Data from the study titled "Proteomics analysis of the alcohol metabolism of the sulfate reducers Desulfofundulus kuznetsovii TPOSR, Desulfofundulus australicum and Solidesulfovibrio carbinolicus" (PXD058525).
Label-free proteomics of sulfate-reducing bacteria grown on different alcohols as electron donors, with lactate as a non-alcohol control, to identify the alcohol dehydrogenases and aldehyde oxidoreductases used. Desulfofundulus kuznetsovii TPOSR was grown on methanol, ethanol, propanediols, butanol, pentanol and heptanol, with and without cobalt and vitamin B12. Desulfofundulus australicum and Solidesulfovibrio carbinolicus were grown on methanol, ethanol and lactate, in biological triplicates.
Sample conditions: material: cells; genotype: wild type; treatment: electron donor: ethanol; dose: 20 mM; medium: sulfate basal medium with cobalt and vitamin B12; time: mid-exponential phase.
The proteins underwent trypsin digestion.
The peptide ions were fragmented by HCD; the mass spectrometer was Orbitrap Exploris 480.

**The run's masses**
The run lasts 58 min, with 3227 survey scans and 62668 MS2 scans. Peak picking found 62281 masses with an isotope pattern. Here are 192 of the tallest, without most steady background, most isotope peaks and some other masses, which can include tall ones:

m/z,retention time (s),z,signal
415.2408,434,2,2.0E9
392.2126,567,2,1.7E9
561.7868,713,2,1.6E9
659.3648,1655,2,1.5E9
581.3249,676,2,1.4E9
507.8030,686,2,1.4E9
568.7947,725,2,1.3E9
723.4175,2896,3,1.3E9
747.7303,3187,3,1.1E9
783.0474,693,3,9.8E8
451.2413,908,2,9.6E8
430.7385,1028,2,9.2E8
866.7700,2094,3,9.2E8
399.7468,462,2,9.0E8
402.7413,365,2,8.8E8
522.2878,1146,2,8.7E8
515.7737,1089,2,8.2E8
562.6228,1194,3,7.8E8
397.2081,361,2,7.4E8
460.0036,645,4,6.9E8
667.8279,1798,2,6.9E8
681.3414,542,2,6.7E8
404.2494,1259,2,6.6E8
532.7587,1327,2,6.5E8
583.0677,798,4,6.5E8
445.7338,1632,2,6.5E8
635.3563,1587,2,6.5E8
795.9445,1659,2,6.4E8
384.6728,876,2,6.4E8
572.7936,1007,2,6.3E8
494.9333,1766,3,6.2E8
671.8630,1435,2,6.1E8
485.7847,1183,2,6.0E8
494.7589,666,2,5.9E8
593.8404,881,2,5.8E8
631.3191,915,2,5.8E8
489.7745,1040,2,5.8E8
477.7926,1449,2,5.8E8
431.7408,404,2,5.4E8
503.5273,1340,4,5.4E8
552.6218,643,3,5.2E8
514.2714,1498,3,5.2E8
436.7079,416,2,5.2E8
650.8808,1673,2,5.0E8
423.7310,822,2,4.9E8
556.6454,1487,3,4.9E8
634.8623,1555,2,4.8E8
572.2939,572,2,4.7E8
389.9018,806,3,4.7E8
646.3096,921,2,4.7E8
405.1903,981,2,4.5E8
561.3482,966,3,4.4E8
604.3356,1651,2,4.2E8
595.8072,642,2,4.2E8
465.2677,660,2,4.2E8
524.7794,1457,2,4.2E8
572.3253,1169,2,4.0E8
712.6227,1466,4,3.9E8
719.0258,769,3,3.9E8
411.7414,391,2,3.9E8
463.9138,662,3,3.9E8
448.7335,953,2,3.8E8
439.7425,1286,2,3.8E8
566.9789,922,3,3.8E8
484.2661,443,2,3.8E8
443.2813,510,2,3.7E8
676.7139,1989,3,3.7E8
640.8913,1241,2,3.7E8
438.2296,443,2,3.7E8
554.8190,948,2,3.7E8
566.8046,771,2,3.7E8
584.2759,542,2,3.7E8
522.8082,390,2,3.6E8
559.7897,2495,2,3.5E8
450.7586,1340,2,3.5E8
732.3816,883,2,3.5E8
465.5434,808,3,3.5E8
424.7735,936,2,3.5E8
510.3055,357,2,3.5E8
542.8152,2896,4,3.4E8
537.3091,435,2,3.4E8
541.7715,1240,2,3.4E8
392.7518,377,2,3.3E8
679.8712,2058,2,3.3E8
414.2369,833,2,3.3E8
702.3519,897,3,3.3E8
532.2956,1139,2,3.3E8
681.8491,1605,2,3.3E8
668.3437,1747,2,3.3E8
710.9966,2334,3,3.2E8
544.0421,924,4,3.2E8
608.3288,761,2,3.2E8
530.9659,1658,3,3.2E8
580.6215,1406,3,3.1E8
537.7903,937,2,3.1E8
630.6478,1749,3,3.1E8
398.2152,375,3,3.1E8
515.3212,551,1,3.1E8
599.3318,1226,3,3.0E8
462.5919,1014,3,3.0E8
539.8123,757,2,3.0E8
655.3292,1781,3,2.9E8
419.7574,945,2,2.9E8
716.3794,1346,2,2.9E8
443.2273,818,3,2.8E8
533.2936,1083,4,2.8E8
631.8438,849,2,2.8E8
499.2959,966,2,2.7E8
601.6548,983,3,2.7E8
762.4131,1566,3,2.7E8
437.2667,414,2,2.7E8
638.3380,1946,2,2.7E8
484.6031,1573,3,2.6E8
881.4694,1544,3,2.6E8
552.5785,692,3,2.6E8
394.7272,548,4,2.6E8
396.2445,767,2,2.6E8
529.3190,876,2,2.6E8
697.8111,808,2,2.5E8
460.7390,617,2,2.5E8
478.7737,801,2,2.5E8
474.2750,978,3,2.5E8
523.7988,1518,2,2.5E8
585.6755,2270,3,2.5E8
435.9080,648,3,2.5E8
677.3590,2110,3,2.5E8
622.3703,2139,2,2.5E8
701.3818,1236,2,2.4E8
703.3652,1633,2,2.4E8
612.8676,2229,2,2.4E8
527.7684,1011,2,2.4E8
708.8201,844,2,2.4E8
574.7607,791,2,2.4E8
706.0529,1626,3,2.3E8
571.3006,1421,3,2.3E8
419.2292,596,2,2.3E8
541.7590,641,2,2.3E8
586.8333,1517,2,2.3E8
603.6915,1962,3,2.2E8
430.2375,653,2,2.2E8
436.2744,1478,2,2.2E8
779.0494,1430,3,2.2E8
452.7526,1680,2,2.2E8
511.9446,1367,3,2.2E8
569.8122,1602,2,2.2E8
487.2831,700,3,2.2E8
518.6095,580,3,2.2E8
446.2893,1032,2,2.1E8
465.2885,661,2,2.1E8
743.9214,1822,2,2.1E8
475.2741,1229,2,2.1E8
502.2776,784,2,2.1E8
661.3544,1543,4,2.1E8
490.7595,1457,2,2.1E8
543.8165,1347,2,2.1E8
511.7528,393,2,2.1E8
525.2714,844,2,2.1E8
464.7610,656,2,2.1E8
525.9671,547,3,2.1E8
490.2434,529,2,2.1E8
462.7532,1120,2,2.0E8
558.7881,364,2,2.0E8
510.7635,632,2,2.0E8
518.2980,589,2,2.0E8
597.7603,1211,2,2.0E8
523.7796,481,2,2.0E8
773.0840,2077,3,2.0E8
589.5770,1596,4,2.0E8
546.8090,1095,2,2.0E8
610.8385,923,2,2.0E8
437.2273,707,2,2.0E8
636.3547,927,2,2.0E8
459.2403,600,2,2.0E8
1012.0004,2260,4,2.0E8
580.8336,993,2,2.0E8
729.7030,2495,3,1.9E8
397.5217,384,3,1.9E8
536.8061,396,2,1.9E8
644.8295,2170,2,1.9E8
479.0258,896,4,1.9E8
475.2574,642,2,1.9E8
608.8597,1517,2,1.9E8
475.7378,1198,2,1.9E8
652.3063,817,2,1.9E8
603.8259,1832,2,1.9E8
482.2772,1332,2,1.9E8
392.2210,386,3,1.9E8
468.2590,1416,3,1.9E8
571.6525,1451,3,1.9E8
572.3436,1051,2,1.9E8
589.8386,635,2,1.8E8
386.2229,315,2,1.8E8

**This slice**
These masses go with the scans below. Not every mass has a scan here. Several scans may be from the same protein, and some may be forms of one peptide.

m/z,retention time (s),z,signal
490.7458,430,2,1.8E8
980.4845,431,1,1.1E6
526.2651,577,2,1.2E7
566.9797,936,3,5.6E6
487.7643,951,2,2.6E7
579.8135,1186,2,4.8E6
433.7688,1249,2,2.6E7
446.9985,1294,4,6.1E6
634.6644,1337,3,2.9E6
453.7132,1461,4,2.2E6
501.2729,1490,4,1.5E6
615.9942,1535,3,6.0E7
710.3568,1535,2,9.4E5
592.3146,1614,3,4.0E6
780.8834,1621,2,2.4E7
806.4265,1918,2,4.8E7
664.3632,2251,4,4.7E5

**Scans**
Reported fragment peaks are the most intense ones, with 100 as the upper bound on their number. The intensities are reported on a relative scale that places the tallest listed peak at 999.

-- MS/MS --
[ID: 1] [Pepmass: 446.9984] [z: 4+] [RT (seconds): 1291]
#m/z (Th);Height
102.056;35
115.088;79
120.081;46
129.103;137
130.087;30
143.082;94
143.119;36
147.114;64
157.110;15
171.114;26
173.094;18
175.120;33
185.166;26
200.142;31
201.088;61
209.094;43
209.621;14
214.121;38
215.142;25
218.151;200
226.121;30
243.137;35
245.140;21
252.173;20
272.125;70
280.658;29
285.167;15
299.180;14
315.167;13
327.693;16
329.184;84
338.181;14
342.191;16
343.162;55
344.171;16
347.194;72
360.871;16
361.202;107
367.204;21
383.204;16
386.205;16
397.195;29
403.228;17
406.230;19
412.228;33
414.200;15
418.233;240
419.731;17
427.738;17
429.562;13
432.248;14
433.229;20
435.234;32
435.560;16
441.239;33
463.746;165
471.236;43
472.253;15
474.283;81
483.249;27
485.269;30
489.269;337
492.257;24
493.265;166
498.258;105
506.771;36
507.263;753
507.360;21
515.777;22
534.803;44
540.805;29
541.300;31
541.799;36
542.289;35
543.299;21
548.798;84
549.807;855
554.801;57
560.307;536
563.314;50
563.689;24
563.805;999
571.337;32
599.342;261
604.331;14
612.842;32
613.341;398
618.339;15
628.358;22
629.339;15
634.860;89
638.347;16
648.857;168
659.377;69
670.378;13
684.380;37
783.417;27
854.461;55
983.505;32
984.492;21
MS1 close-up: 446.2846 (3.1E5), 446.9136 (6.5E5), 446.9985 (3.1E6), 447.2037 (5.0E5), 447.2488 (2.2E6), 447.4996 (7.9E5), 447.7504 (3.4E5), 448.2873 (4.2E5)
Identified fragments: 147.114 [y1], 218.151 [y2], 347.194 [y3], 418.233 [y4], 209.621 [y4++], 489.269 [y5], 245.140 [y5++], 560.307 [y6], 280.658 [y6++], 659.377 [y7], 285.167 [b2], 342.191 [b3], 471.236 [b4], 406.230 [b7++], 463.746 [b8++], 507.263 [b9++], 563.805 [b10++], 613.341 [b11++], 648.857 [b12++], 684.380 [b13++], 129.103 [y1-H2O], 130.087 [y1-NH3], 200.142 [y2-H2O], 329.184 [y3-H2O], 498.258 [b9-H2O++], 554.801 [b10-H2O++], 604.331 [b11-H2O++], 115.088 [int. AA-CO], 143.082 [int. AA], 143.119 [int. VA-CO], 171.114 [int. VA], 173.094 [int. EA-CO], 201.088 [int. EA], 214.121 [int. AAA], 272.125 [int. AAE], 343.162 [int. AAAE], 472.253 [int. LRDS], 102.056 [E immonium]
Top hit: RQGEALRDSIVAAAEAK
Estimated confidence: high
From: ATP synthase subunit b (atpF, A0A4P6HP38, Solidesulfovibrio carbinolicus)

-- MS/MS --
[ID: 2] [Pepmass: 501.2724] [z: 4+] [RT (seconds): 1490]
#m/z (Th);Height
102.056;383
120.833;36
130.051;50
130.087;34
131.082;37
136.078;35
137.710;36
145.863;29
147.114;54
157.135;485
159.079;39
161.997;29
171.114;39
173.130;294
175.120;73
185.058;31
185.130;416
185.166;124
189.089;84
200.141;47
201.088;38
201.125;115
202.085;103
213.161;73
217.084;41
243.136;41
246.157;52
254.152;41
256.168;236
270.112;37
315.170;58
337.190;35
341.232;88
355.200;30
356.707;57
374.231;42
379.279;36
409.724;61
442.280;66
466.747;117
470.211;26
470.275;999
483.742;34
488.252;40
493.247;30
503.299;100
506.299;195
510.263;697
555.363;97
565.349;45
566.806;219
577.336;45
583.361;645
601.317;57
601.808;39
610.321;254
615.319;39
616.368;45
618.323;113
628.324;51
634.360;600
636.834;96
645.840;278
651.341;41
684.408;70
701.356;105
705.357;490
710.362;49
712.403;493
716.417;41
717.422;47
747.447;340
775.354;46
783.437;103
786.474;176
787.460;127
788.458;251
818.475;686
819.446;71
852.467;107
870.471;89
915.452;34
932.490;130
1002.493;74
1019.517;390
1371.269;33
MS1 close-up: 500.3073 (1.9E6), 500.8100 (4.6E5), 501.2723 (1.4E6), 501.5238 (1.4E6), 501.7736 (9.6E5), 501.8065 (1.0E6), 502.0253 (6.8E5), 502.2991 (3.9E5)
Identified fragments: 175.120 [y1], 246.157 [y2], 503.299 [y4], 618.323 [y5], 705.357 [y6], 409.724 [y7++], 932.490 [y8], 466.747 [y8++], 1019.517 [y9], 510.263 [y9++], 566.806 [y10++], 610.321 [y11++], 645.840 [y12++], 710.362 [y13++], 341.232 [b3], 470.275 [b4], 583.361 [b5], 712.403 [b6], 356.707 [b6++], 783.437 [b7], 870.471 [b8], 915.452 [y8-NH3], 1002.493 [y9-NH3], 601.317 [y11-H2O++], 601.808 [y11-NH3++], 636.834 [y12-H2O++], 701.356 [y13-H2O++], 565.349 [b5-H2O], 852.467 [b8-H2O], 442.280 [a4], 555.363 [a5], 684.408 [a6], 131.082 [int. AS-CO], 159.079 [int. AS], 173.130 [int. SI-CO], 200.141 [int. KA], 201.088 [int. AE], 201.125 [int. SI], 202.085 [int. SN], 243.136 [int. EI], 315.170 [int. ISN], 102.056 [E immonium]
Top hit: RLAEIEASISNLSDEKAR
Estimated confidence: high
From: ATP synthase subunit b (atpF, A0A4P6HP38, Solidesulfovibrio carbinolicus)
Probable second peptide in the scan: ALALGAPYVK, charge 2, m/z 501.81; its peaks: 147.114 [y1], 185.130 [b2], 256.168 [b3], 506.299 [y4], 577.336 [y5], 634.360 [y6], 747.447 [y7]

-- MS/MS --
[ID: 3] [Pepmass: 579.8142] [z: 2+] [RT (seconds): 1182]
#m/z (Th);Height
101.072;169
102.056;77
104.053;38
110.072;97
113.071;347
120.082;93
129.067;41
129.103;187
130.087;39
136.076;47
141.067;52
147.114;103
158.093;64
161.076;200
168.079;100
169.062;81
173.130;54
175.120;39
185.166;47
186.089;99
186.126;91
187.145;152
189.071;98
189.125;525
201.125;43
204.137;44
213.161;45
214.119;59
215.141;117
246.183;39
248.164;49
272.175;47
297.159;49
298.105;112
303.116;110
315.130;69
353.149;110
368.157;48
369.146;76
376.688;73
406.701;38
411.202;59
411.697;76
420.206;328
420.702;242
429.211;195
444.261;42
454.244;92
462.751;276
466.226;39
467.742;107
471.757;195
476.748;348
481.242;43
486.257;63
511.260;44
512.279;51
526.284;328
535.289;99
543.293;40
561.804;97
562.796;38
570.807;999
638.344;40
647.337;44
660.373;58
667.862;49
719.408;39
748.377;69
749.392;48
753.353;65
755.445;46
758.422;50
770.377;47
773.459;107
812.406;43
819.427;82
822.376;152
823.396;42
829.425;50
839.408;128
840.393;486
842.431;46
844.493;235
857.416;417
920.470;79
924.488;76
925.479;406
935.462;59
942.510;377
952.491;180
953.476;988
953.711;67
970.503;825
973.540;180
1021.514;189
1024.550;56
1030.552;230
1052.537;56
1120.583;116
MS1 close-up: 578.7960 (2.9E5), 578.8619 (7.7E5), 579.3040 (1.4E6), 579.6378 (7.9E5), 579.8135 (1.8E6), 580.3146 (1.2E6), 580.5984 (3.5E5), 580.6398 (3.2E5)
Identified fragments: 189.125 [y2], 660.373 [y6], 773.459 [y7], 844.493 [y8], 973.540 [y9], 1030.552 [y10], 186.089 [b2], 315.130 [b3], 770.377 [b7], 857.416 [b8], 429.211 [b8++], 970.503 [b9], 535.289 [b10++], 486.257 [y5-H2O], 755.445 [y7-H2O], 168.079 [b2-H2O], 169.062 [b2-NH3], 298.105 [b3-NH3], 368.157 [b4-H2O], 369.146 [b4-NH3], 481.242 [b5-H2O], 753.353 [b7-NH3], 376.688 [b7-H2O++], 839.408 [b8-H2O], 840.393 [b8-NH3], 420.206 [b8-H2O++], 420.702 [b8-NH3++], 952.491 [b9-H2O], 953.476 [b9-NH3], 476.748 [b9-H2O++], 1052.537 [b10-NH3], 526.284 [b10-H2O++], 101.072 [a1], 158.093 [a2], 829.425 [a8], 942.510 [a9], 570.807 [p-H2O++], 173.130 [int. SI-CO], 185.166 [int. IV-CO], 201.125 [int. SI], 213.161 [int. IV], 102.056 [E immonium]
Top hit: QGEALRDSIVA
Estimated confidence: high
From: ATP synthase subunit b (atpF, A0A4P6HP38, Solidesulfovibrio carbinolicus)

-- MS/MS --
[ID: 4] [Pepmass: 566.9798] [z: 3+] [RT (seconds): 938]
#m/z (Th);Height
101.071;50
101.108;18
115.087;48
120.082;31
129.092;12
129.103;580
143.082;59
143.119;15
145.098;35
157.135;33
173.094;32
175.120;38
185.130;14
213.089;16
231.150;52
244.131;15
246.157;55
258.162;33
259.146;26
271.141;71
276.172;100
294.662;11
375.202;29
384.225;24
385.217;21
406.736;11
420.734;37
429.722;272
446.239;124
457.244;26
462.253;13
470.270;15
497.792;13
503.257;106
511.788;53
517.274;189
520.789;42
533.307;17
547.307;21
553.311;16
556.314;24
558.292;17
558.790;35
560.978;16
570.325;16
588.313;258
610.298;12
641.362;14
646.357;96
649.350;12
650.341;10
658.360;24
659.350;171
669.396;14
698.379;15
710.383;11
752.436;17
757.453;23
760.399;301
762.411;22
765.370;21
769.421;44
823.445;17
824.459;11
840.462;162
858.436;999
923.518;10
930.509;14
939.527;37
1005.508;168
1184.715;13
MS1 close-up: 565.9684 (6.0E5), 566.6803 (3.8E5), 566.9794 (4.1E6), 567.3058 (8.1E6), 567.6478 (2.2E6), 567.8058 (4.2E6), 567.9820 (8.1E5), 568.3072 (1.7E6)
Identified fragments: 175.120 [y1], 246.157 [y2], 375.202 [y3], 446.239 [y4], 517.274 [y5], 259.146 [y5++], 588.313 [y6], 294.662 [y6++], 659.350 [y7], 760.399 [y8], 930.509 [y10], 658.360 [y13++], 143.082 [b2], 271.141 [b3], 384.225 [b4], 641.362 [b6], 769.421 [b7], 385.217 [b7++], 840.462 [b8], 420.734 [b8++], 939.527 [b9], 470.270 [b9++], 520.789 [b10++], 556.314 [b11++], 457.244 [y10-NH3++], 649.350 [y13-H2O++], 823.445 [b8-NH3], 511.788 [b10-H2O++], 547.307 [b11-H2O++], 115.087 [a2], 560.978 [p-H2O+++], 244.131 [int. TAA], 101.071 [Q immonium], 101.108 [K immonium]
Top hit: AAQIKEQAVTAAAAEAR
Estimated confidence: high
From: ATP synthase subunit b (atpF, A0A4P6HP38, Solidesulfovibrio carbinolicus)

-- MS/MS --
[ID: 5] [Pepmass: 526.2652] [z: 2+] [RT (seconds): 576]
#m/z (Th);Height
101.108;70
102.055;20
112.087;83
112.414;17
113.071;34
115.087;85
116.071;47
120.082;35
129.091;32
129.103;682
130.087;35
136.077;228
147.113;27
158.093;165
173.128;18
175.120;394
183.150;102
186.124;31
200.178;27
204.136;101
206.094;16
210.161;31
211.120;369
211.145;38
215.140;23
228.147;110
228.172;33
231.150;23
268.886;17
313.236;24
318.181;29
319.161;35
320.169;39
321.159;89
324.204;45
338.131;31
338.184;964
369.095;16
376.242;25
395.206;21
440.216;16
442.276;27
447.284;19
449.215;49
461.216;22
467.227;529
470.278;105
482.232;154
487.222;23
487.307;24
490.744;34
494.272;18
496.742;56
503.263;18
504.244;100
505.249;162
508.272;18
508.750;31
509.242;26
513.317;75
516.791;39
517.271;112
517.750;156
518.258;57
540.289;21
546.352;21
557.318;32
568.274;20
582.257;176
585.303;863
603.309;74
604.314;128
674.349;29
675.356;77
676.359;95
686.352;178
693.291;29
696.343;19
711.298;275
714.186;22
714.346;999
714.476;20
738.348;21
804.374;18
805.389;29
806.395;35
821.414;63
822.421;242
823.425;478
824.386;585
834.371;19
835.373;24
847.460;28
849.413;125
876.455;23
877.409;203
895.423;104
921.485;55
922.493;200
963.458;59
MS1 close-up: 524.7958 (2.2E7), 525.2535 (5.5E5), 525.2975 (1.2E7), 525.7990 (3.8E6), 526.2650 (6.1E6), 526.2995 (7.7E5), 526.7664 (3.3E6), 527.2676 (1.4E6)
Identified fragments: 175.120 [y1], 338.184 [y2], 467.227 [y3], 582.257 [y4], 711.298 [y5], 824.386 [y6], 490.744 [y7++], 228.147 [b2], 470.278 [b4], 585.303 [b5], 714.346 [b6], 877.409 [b7], 158.093 [y1-NH3], 321.159 [y2-NH3], 449.215 [y3-H2O], 693.291 [y5-H2O], 963.458 [y7-NH3], 482.232 [y7-NH3++], 211.120 [b2-NH3], 324.204 [b3-NH3], 568.274 [b5-NH3], 313.236 [a3], 686.352 [a6], 849.413 [a7], 517.750 [p-NH3++], 102.055 [E immonium], 112.087 [R-NH3 immonium], 136.077 [Y immonium]
Top hit: ARIEDEYR
Estimated confidence: high
From: ATP synthase subunit b (atpF, A0A4P6HP38, Solidesulfovibrio carbinolicus)

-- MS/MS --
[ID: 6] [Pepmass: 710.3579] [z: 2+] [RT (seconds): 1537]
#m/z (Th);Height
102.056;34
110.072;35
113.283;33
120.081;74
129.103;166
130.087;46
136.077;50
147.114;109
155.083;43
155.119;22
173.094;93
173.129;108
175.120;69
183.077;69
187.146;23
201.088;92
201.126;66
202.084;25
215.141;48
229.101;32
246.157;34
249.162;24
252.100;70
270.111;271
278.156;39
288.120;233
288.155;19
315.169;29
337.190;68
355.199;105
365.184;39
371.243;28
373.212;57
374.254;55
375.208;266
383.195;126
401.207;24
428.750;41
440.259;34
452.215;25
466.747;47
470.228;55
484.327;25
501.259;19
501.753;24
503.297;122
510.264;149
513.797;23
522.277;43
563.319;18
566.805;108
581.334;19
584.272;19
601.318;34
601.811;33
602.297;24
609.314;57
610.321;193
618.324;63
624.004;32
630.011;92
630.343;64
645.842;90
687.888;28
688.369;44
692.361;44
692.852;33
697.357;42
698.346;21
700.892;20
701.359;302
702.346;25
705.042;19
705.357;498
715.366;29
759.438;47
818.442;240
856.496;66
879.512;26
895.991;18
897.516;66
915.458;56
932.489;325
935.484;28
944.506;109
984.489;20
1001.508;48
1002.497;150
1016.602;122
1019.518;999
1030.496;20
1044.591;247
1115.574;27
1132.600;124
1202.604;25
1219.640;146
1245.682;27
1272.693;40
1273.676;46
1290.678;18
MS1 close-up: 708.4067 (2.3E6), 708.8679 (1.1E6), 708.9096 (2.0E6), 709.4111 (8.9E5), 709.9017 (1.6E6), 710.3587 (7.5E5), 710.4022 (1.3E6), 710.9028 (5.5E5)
Compared with scan 2, the neutral mass is about 582.36 Da lighter. Recurring here: that scan's y6, y8, y8++, y9, y9++, y10++, y11++ and y12++. Moved by the same mass: that scan's b8 to 288.120 (b3 here).
Identified fragments: 175.120 [y1], 246.157 [y2], 374.254 [y3], 503.297 [y4], 618.324 [y5], 705.357 [y6], 818.442 [y7], 932.489 [y8], 466.747 [y8++], 1019.518 [y9], 510.264 [y9++], 1132.600 [y10], 566.805 [y10++], 1219.640 [y11], 610.321 [y11++], 1290.678 [y12], 645.842 [y12++], 201.088 [b2], 288.120 [b3], 401.207 [b4], 715.366 [b7], 915.458 [y8-NH3], 1001.508 [y9-H2O], 1002.497 [y9-NH3], 501.259 [y9-H2O++], 501.753 [y9-NH3++], 1115.574 [y10-NH3], 1202.604 [y11-NH3], 601.318 [y11-H2O++], 601.811 [y11-NH3++], 183.077 [b2-H2O], 270.111 [b3-H2O], 383.195 [b4-H2O], 470.228 [b5-H2O], 584.272 [b6-H2O], 697.357 [b7-H2O], 698.346 [b7-NH3], 102.056 [a1], 173.094 [a2], 373.212 [a4], 701.359 [p-H2O++], 173.129 [int. SI-CO], 201.126 [int. SI], 202.084 [int. SN], 288.155 [int. SIS], 315.169 [int. ISN]
Top hit: EASISNLSDEKAR
Estimated confidence: fairly high
From: ATP synthase subunit b (atpF, A0A4P6HP38, Solidesulfovibrio carbinolicus)

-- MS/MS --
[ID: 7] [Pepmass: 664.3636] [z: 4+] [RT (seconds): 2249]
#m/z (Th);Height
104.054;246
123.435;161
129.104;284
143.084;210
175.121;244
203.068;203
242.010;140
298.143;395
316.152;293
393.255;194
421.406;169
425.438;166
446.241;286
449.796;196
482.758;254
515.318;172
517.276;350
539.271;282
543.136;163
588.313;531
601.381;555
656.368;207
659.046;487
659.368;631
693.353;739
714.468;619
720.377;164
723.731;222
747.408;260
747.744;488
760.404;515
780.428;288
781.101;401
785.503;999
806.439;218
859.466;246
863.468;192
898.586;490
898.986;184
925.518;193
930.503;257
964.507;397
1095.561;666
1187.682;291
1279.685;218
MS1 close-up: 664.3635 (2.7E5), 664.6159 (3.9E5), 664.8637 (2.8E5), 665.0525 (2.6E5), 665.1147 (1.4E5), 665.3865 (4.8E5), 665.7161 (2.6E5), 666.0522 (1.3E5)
Compared with scan 4, this peptide measures about 955.51 Da heavier. Recurring here: that scan's y1, y4, y5, y6, y8 and y10.
Identified fragments: 175.121 [y1], 446.241 [y4], 517.276 [y5], 588.313 [y6], 760.404 [y8], 859.466 [y9], 930.503 [y10], 723.731 [y22+++], 747.408 [y23+++], 780.428 [y24+++], 203.068 [b2], 316.152 [b3], 298.143 [b3-H2O], 747.744 [y23+++ 13C]
Top hit: DSIVAAAEAKAAQIKEQAVTAAAAEAR
Estimated confidence: fairly high
From: ATP synthase subunit b (atpF, A0A4P6HP38, Solidesulfovibrio carbinolicus)
Probable second peptide in the scan: RGFFGQIGTMLALNALKR, charge 3, m/z 665.05; its peaks: 601.381 [y5], 693.353 [b6], 714.468 [y6], 785.503 [y7], 806.439 [b7], 898.586 [y8], 964.507 [b9]

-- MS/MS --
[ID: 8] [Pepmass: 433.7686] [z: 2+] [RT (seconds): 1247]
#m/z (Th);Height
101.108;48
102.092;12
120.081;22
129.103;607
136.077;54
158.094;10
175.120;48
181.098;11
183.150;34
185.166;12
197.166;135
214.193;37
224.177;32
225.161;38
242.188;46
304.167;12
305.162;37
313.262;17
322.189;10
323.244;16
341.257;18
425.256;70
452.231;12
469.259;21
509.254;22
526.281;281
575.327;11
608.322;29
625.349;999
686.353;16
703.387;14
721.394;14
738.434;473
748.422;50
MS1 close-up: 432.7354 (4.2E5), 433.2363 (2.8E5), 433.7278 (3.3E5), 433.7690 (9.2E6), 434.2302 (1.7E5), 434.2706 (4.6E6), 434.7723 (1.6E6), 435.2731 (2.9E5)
Identified fragments: 175.120 [y1], 322.189 [y2], 469.259 [y3], 526.281 [y4], 625.349 [y5], 738.434 [y6], 242.188 [b2], 341.257 [b3], 158.094 [y1-NH3], 305.162 [y2-NH3], 452.231 [y3-NH3], 509.254 [y4-NH3], 608.322 [y5-NH3], 224.177 [b2-H2O], 225.161 [b2-NH3], 323.244 [b3-H2O], 101.108 [a1], 214.193 [a2], 313.262 [a3], 425.256 [p-NH3++], 304.167 [int. VGF], 120.081 [F immonium]
Top hit: KIVGFFR
Estimated confidence: high
From: ATP synthase subunit b (atpF, A0A4P6HP38, Solidesulfovibrio carbinolicus)

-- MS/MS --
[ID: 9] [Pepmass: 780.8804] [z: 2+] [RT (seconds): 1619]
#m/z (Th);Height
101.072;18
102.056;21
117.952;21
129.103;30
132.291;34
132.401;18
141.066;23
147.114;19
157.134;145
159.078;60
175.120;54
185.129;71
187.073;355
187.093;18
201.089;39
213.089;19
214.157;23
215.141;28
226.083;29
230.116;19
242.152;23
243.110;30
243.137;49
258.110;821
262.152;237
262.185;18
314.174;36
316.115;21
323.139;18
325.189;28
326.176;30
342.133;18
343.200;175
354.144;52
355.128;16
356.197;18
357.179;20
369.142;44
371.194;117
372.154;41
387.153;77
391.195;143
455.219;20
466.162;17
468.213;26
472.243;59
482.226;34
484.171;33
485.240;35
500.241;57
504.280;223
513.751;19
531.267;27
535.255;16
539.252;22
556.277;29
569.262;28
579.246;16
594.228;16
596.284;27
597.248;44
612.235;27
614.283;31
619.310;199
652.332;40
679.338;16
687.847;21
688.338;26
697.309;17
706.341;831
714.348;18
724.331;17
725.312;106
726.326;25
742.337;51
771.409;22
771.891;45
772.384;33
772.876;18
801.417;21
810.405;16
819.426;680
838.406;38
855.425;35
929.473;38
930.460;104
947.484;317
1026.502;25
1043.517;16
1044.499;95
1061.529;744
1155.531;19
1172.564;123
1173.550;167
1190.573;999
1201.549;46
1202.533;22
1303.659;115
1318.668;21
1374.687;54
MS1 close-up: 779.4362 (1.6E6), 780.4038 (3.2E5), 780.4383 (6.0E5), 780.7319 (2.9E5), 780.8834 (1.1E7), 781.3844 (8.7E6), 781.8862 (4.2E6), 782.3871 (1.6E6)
Identified fragments: 175.120 [y1], 262.152 [y2], 391.195 [y3], 504.280 [y4], 619.310 [y5], 706.341 [y6], 819.426 [y7], 947.484 [y8], 1061.529 [y9], 531.267 [y9++], 1190.573 [y10], 1303.659 [y11], 652.332 [y11++], 1374.687 [y12], 687.847 [y12++], 187.073 [b2], 258.110 [b3], 371.194 [b4], 500.241 [b5], 614.283 [b6], 742.337 [b7], 855.425 [b8], 801.417 [y7-H2O], 929.473 [y8-H2O], 930.460 [y8-NH3], 1043.517 [y9-H2O], 1044.499 [y9-NH3], 1172.564 [y10-H2O], 1173.550 [y10-NH3], 679.338 [y12-NH3++], 482.226 [b5-H2O], 724.331 [b7-H2O], 725.312 [b7-NH3], 838.406 [b8-NH3], 159.078 [a2], 230.116 [a3], 343.200 [a4], 472.243 [a5], 714.348 [a7], 157.134 [int. AI-CO], 185.129 [int. AI], 201.089 [int. EA], 214.157 [int. QL-CO], 215.141 [int. IE-CO], 242.152 [int. QL], 243.110 [int. NQ], 243.137 [int. IE], 314.174 [int. EAI], 354.144 [int. ENQ-H2O], 356.197 [int. NQL], 357.179 [int. IEN], 372.154 [int. ENQ], 485.240 [int. IENQ], 101.072 [Q immonium], 102.056 [E immonium]
Top hit: GEAIENQLSDLESR
Estimated confidence: high
From: ATP synthase subunit b (atpF, A0A4P6HP38, Solidesulfovibrio carbinolicus)

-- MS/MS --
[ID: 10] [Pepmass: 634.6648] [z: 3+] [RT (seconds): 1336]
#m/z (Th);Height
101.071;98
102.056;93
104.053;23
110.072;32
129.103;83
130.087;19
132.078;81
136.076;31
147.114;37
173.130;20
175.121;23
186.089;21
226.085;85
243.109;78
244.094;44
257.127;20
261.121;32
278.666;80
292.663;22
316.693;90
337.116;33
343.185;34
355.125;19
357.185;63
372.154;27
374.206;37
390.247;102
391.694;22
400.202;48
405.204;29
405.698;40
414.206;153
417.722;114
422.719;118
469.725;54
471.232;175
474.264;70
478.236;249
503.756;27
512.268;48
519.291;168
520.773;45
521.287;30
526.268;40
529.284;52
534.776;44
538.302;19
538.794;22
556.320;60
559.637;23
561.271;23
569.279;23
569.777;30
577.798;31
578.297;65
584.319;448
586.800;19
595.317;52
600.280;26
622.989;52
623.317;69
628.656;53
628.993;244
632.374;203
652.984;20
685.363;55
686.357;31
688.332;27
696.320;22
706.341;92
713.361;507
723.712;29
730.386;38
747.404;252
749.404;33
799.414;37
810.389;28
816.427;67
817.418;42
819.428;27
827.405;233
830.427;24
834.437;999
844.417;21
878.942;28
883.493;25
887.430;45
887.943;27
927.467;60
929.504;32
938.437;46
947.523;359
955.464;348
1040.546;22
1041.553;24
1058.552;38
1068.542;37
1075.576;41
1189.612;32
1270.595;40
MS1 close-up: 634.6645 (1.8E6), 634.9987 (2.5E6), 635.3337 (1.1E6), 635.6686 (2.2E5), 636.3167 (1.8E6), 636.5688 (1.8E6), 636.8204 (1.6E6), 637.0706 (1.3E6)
Identified fragments: 147.114 [y1], 390.247 [y3], 519.291 [y4], 632.374 [y5], 316.693 [y5++], 747.404 [y6], 374.206 [y6++], 834.437 [y7], 417.722 [y7++], 947.523 [y8], 474.264 [y8++], 1075.576 [y9], 1189.612 [y10], 595.317 [y10++], 816.427 [y14++], 400.202 [b4], 471.232 [b5], 584.319 [b6], 292.663 [b6++], 713.361 [b7], 357.185 [b7++], 827.405 [b8], 414.206 [b8++], 955.464 [b9], 478.236 [b9++], 1068.542 [b10], 534.776 [b10++], 578.297 [b11++], 1270.595 [b12], 129.103 [y1-H2O], 130.087 [y1-NH3], 730.386 [y6-NH3], 817.418 [y7-NH3], 929.504 [y8-H2O], 1058.552 [y9-NH3], 529.284 [y9-H2O++], 586.800 [y10-NH3++], 810.389 [b8-NH3], 405.204 [b8-H2O++], 405.698 [b8-NH3++], 938.437 [b9-NH3], 469.725 [b9-NH3++], 526.268 [b10-NH3++], 569.777 [b11-NH3++], 556.320 [a6], 685.363 [a7], 799.414 [a8], 927.467 [a9], 628.656 [p-H2O+++], 628.993 [p-NH3+++], 226.085 [int. EN-H2O], 243.109 [int. NQ], 244.094 [int. EN], 372.154 [int. ENQ], 101.071 [Q immonium], 102.056 [E immonium]
Top hit: GRGEAIENQLSDLESRK
Estimated confidence: high
From: ATP synthase subunit b (atpF, A0A4P6HP38, Solidesulfovibrio carbinolicus)

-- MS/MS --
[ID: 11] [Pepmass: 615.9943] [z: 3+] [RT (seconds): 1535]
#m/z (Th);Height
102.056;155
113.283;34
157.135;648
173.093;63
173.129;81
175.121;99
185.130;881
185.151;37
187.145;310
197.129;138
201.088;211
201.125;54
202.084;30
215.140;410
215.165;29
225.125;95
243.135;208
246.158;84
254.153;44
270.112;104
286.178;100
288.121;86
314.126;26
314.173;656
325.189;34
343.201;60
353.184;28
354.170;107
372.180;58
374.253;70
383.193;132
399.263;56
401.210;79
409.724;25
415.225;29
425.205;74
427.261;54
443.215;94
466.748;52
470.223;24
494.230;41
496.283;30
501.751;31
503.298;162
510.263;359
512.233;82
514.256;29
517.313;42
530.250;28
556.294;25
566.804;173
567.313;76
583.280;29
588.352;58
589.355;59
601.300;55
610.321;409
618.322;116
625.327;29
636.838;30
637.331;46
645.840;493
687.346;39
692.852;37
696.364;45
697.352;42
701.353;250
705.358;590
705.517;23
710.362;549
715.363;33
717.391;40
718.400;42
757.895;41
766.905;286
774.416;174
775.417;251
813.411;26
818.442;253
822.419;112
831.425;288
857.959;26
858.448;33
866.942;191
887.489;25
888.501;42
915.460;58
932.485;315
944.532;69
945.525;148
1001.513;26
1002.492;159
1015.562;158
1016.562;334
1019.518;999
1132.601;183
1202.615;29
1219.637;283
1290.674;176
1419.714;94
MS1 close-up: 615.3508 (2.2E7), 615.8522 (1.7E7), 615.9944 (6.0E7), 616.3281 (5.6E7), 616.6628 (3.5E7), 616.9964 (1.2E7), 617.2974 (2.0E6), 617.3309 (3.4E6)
Compared with scan 2, the neutral mass is about 156.10 Da lighter. Recurring here: scan 2's y8, y8++, y9, y9++, y10++, y11++, y12++ and y13++. Moved by the same mass: that scan's b3 to 185.130 (b2 here), b4 to 314.173 (b3 here), b5 to 427.261 (b4 here).
Identified fragments: 175.121 [y1], 246.158 [y2], 374.253 [y3], 503.298 [y4], 618.322 [y5], 705.358 [y6], 353.184 [y6++], 818.442 [y7], 409.724 [y7++], 932.485 [y8], 466.748 [y8++], 1019.518 [y9], 510.263 [y9++], 1132.601 [y10], 566.804 [y10++], 1219.637 [y11], 610.321 [y11++], 1290.674 [y12], 645.840 [y12++], 1419.714 [y13], 710.362 [y13++], 766.905 [y14++], 831.425 [y15++], 866.942 [y16++], 185.130 [b2], 314.173 [b3], 427.261 [b4], 601.300 [y5-NH3], 687.346 [y6-H2O], 401.210 [y7-NH3++], 915.460 [y8-NH3], 1001.513 [y9-H2O], 1002.492 [y9-NH3], 501.751 [y9-NH3++], 1202.615 [y11-NH3], 636.838 [y12-H2O++], 637.331 [y12-NH3++], 701.353 [y13-H2O++], 757.895 [y14-H2O++], 822.419 [y15-H2O++], 696.364 [b7-H2O], 157.135 [a2], 286.178 [a3], 399.263 [a4], 173.093 [int. AE-CO], 173.129 [int. SI-CO], 201.088 [int. AE], 201.125 [int. SI], 202.084 [int. SN], 225.125 [int. EI-H2O], 243.135 [int. EI], 270.112 [int. EAS-H2O], 288.121 [int. EAS], 354.170 [int. EIE-H2O], 372.180 [int. EIE], 443.215 [int. AEIE], 102.056 [E immonium]
Top hit: LAEIEASISNLSDEKAR
Estimated confidence: high
From: ATP synthase subunit b (atpF, A0A4P6HP38, Solidesulfovibrio carbinolicus)
Probable second peptide in the scan: TIAGLGEAAALSR, charge 2, m/z 615.35; its peaks: 215.140 [b2], 343.201 [b4], 517.313 [y5], 588.352 [y6], 717.391 [y7], 774.416 [y8], 1015.562 [y11]

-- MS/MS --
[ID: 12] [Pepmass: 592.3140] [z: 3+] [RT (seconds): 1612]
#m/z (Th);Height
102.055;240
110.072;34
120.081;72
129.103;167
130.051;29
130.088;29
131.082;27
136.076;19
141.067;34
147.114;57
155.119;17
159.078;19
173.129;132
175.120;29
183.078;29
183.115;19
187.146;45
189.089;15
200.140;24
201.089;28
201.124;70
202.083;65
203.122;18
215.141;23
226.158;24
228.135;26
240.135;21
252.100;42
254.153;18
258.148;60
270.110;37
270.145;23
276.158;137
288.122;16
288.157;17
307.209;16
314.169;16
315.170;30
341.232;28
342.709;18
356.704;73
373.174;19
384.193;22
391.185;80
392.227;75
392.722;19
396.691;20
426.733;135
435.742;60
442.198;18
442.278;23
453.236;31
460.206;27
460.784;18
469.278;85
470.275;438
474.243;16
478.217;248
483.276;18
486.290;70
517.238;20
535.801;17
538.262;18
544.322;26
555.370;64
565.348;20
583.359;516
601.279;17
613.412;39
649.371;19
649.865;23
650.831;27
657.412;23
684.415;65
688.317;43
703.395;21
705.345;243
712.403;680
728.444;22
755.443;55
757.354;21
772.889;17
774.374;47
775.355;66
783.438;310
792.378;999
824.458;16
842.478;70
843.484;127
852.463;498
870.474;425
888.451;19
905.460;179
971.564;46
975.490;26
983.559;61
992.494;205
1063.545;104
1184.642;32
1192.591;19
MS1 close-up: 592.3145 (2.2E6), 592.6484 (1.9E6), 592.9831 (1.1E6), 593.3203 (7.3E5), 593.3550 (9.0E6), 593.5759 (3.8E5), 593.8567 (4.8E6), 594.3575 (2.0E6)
Compared with scan 2, this peptide measures about 227.14 Da lighter. The peaks in common include scan 2's b3, b4, b5, b6, b6++, b7 and b8. Moved by the same mass: that scan's y4 to 276.158 (y2 here), y5 to 391.185 (y3 here), y6 to 478.217 (y4 here), y8 to 705.345 (y6 here), y9 to 792.378 (y7 here).
Identified fragments: 147.114 [y1], 276.158 [y2], 391.185 [y3], 478.217 [y4], 705.345 [y6], 792.378 [y7], 396.691 [y7++], 905.460 [y8], 453.236 [y8++], 992.494 [y9], 1063.545 [y10], 1192.591 [y11], 341.232 [b3], 470.275 [b4], 583.359 [b5], 712.403 [b6], 356.704 [b6++], 783.438 [b7], 392.227 [b7++], 870.474 [b8], 435.742 [b8++], 983.559 [b9], 535.801 [b10++], 1184.642 [b11], 649.371 [b12++], 129.103 [y1-H2O], 130.088 [y1-NH3], 258.148 [y2-H2O], 373.174 [y3-H2O], 460.206 [y4-H2O], 688.317 [y6-NH3], 774.374 [y7-H2O], 775.355 [y7-NH3], 565.348 [b5-H2O], 852.463 [b8-H2O], 426.733 [b8-H2O++], 483.276 [b9-H2O++], 442.278 [a4], 755.443 [a7], 842.478 [a8], 131.082 [int. AS-CO], 141.067 [int. AS-H2O], 159.078 [int. AS], 173.129 [int. SI-CO], 183.078 [int. AE-H2O], 183.115 [int. SI-H2O], 200.140 [int. NL-CO], 201.089 [int. AE], 201.124 [int. SI], 202.083 [int. SN], 228.135 [int. NL], 270.110 [int. EAS-H2O], 270.145 [int. SIS-H2O], 288.122 [int. EAS], 288.157 [int. SIS], 315.170 [int. ISN], 102.055 [E immonium]
Top hit: RLAEIEASISNLSDEK
Estimated confidence: high
From: ATP synthase subunit b (atpF, A0A4P6HP38, Solidesulfovibrio carbinolicus)

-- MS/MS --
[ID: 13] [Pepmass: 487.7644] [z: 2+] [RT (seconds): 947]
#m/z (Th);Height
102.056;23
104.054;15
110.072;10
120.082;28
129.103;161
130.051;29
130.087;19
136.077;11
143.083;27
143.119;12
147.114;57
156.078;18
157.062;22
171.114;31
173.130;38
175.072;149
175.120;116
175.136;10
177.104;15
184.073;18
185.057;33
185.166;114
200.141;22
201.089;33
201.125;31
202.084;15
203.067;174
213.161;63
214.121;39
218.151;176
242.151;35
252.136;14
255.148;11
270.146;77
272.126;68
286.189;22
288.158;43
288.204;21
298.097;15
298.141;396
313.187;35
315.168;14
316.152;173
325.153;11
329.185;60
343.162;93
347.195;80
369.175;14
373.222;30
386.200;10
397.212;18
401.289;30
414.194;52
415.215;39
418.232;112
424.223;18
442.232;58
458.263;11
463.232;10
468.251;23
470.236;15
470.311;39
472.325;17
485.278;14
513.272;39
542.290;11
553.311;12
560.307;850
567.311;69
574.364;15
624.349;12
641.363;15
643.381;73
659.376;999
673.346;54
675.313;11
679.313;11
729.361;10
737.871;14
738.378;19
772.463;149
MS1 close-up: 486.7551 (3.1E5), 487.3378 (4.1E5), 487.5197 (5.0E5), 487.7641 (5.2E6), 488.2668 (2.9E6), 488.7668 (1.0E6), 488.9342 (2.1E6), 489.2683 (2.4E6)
Against scan 1, the neutral mass is about 810.45 Da lighter. Shared peaks include scan 1's y1, y2, y3, y4, y6 and y7.
Identified fragments: 147.114 [y1], 218.151 [y2], 347.195 [y3], 418.232 [y4], 560.307 [y6], 659.376 [y7], 772.463 [y8], 203.067 [b2], 316.152 [b3], 129.103 [y1-H2O], 130.087 [y1-NH3], 200.141 [y2-H2O], 201.125 [y2-NH3], 329.185 [y3-H2O], 641.363 [y7-H2O], 185.057 [b2-H2O], 298.141 [b3-H2O], 397.212 [b4-H2O], 468.251 [b5-H2O], 175.072 [a2], 288.158 [a3], 143.083 [int. AA], 143.119 [int. VA-CO], 171.114 [int. VA], 185.166 [int. IV-CO], 201.089 [int. AE], 213.161 [int. IV], 214.121 [int. AAA], 242.151 [int. VAA], 272.126 [int. AAE], 313.187 [int. VAAA], 343.162 [int. AAAE], 102.056 [E immonium]
Top hit: DSIVAAAEAK
Estimated confidence: high
From: ATP synthase subunit b (atpF, A0A4P6HP38, Solidesulfovibrio carbinolicus)

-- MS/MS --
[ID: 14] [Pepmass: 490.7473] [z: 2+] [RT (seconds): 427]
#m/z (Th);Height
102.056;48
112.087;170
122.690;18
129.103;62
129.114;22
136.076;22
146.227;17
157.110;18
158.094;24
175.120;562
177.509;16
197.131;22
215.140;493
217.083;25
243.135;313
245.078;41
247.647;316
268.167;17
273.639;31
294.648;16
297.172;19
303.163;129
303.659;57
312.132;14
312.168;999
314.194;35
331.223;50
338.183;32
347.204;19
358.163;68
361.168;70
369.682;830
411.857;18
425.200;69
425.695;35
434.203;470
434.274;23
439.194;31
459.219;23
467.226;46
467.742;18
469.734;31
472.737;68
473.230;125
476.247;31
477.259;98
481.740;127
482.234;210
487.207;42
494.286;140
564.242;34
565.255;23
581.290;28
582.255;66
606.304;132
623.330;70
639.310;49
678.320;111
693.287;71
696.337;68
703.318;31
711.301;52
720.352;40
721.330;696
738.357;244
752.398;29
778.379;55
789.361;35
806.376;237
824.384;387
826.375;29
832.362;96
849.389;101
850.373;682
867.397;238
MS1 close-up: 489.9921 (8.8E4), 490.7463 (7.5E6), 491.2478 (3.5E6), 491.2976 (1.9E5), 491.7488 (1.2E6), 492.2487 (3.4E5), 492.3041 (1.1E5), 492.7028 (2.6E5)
Identified fragments: 175.120 [y1], 331.223 [y2], 494.286 [y3], 623.330 [y4], 312.168 [y4++], 738.357 [y5], 369.682 [y5++], 867.397 [y6], 434.203 [y6++], 243.135 [b2], 358.163 [b3], 487.207 [b4], 806.376 [b6], 157.110 [y1-H2O], 158.094 [y1-NH3], 314.194 [y2-NH3], 477.259 [y3-NH3], 606.304 [y4-NH3], 303.163 [y4-H2O++], 303.659 [y4-NH3++], 720.352 [y5-H2O], 721.330 [y5-NH3], 361.168 [y5-NH3++], 849.389 [y6-H2O], 850.373 [y6-NH3], 425.200 [y6-H2O++], 425.695 [y6-NH3++], 215.140 [a2], 778.379 [a6], 481.740 [p-H2O++], 482.234 [p-NH3++], 217.083 [int. ED-CO], 245.078 [int. ED], 564.242 [int. DEYR], 102.056 [E immonium], 112.087 [R-NH3 immonium], 129.114 [R immonium], 136.076 [Y immonium]
Top hit: IEDEYRR
Estimated confidence: fairly high
From: ATP synthase subunit b (atpF, A0A4P6HP38, Solidesulfovibrio carbinolicus)

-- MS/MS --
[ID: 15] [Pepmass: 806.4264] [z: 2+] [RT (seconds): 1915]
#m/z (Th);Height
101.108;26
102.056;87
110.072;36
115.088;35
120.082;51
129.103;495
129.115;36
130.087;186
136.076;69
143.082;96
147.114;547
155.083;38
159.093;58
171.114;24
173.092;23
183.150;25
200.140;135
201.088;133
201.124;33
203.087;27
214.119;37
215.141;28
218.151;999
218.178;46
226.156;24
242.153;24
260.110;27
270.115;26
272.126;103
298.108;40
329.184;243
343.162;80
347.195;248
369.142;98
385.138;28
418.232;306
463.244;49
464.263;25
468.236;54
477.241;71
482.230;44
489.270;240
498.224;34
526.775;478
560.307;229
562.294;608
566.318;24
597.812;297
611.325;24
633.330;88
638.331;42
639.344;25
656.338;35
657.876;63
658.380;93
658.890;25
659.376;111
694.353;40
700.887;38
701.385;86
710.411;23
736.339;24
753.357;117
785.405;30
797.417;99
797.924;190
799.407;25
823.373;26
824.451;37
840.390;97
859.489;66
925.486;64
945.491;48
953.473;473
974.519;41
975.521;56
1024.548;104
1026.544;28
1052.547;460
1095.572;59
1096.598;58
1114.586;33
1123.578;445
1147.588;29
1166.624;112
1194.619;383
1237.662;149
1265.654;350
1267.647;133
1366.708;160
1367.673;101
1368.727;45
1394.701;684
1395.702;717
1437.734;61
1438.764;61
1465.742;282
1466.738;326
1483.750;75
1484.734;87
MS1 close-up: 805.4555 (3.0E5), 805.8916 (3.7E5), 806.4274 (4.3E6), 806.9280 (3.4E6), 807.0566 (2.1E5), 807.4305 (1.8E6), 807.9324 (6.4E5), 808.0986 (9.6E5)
Compared with scan 1, this peptide measures about 173.13 Da lighter. Shared peaks include that scan's y1, y2, y3, y4, y5, y6 and y7. Moved by the same mass, divided by the ion's charge: scan 1's b4 to 298.108 (b3 here), b10++ to 477.241 (b9++ here), b11++ to 526.775 (b10++ here), b12++ to 562.294 (b11++ here), b13++ to 597.812 (b12++ here).
Identified fragments: 147.114 [y1], 218.151 [y2], 347.195 [y3], 418.232 [y4], 489.270 [y5], 560.307 [y6], 659.376 [y7], 859.489 [y9], 974.519 [y10], 657.876 [y13++], 298.108 [b3], 369.142 [b4], 482.230 [b5], 638.331 [b6], 753.357 [b7], 840.390 [b8], 953.473 [b9], 477.241 [b9++], 1052.547 [b10], 526.775 [b10++], 1123.578 [b11], 562.294 [b11++], 1194.619 [b12], 597.812 [b12++], 1265.654 [b13], 633.330 [b13++], 1394.701 [b14], 1465.742 [b15], 129.103 [y1-H2O], 130.087 [y1-NH3], 200.140 [y2-H2O], 201.124 [y2-NH3], 329.184 [y3-H2O], 468.236 [b9-H2O++], 1024.548 [a10], 1166.624 [a12], 1237.662 [a13], 1366.708 [a14], 1437.734 [a15], 797.417 [p-H2O++], 115.088 [int. AA-CO], 143.082 [int. AA], 171.114 [int. VA], 173.092 [int. EA-CO], 201.088 [int. EA], 214.119 [int. AAA], 242.153 [int. VAA], 272.126 [int. AAE], 343.162 [int. AAAE], 101.108 [K immonium], 102.056 [E immonium], 129.115 [R immonium], 658.380 [y13++ 13C], 797.924 [p-H2O++ 13C], 1395.702 [b14 13C], 1466.738 [b15 13C]
Top hit: (-17.03)-QGEALRDSIVAAAEAK
Estimated confidence: high
From: ATP synthase subunit b (atpF, A0A4P6HP38, Solidesulfovibrio carbinolicus)

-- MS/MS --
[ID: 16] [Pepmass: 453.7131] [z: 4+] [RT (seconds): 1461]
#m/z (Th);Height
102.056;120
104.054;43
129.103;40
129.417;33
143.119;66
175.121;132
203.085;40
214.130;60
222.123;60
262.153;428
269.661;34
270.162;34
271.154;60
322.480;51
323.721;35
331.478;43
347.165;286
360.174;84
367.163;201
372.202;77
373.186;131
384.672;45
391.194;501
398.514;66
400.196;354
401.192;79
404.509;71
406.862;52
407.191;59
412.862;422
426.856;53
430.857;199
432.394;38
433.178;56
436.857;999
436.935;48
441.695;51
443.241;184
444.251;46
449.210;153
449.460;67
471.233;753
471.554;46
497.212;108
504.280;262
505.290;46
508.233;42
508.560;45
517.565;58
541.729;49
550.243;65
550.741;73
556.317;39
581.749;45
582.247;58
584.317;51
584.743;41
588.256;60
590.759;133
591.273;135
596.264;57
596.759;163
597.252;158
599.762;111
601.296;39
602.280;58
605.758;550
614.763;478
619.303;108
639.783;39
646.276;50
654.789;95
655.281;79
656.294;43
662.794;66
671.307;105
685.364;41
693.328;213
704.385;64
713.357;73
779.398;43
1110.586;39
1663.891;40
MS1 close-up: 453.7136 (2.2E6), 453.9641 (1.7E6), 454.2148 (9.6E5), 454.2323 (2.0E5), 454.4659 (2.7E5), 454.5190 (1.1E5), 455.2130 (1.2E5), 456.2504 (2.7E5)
Identified fragments: -
Top hit: no peptide assigned

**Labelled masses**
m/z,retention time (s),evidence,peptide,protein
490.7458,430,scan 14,IEDEYRR,atpF
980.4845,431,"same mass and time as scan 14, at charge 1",IEDEYRR,atpF
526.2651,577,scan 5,ARIEDEYR,atpF
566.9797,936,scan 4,AAQIKEQAVTAAAAEAR,atpF
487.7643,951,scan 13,DSIVAAAEAK,atpF
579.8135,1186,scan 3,QGEALRDSIVA,atpF
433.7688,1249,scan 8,KIVGFFR,atpF
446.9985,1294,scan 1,RQGEALRDSIVAAAEAK,atpF
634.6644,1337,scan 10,GRGEAIENQLSDLESRK,atpF
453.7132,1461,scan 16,no label,-
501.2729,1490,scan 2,RLAEIEASISNLSDEKAR,atpF
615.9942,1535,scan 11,LAEIEASISNLSDEKAR,atpF
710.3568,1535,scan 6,EASISNLSDEKAR,atpF
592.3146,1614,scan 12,RLAEIEASISNLSDEK,atpF
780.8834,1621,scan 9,GEAIENQLSDLESR,atpF
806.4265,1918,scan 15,(-17.03)-QGEALRDSIVAAAEAK,atpF
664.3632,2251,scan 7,DSIVAAAEAKAAQIKEQAVTAAAAEAR,atpF

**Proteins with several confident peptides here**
- Scans 1, 2, 3, 4, 5, 6, 7, 8, 9, 10, 11, 12, 13, 14 and 15: 15 peptides of ATP synthase subunit b (atpF, A0A4P6HP38, Solidesulfovibrio carbinolicus). These scans cover residues 60-83 and 89-146 of its 191 residues.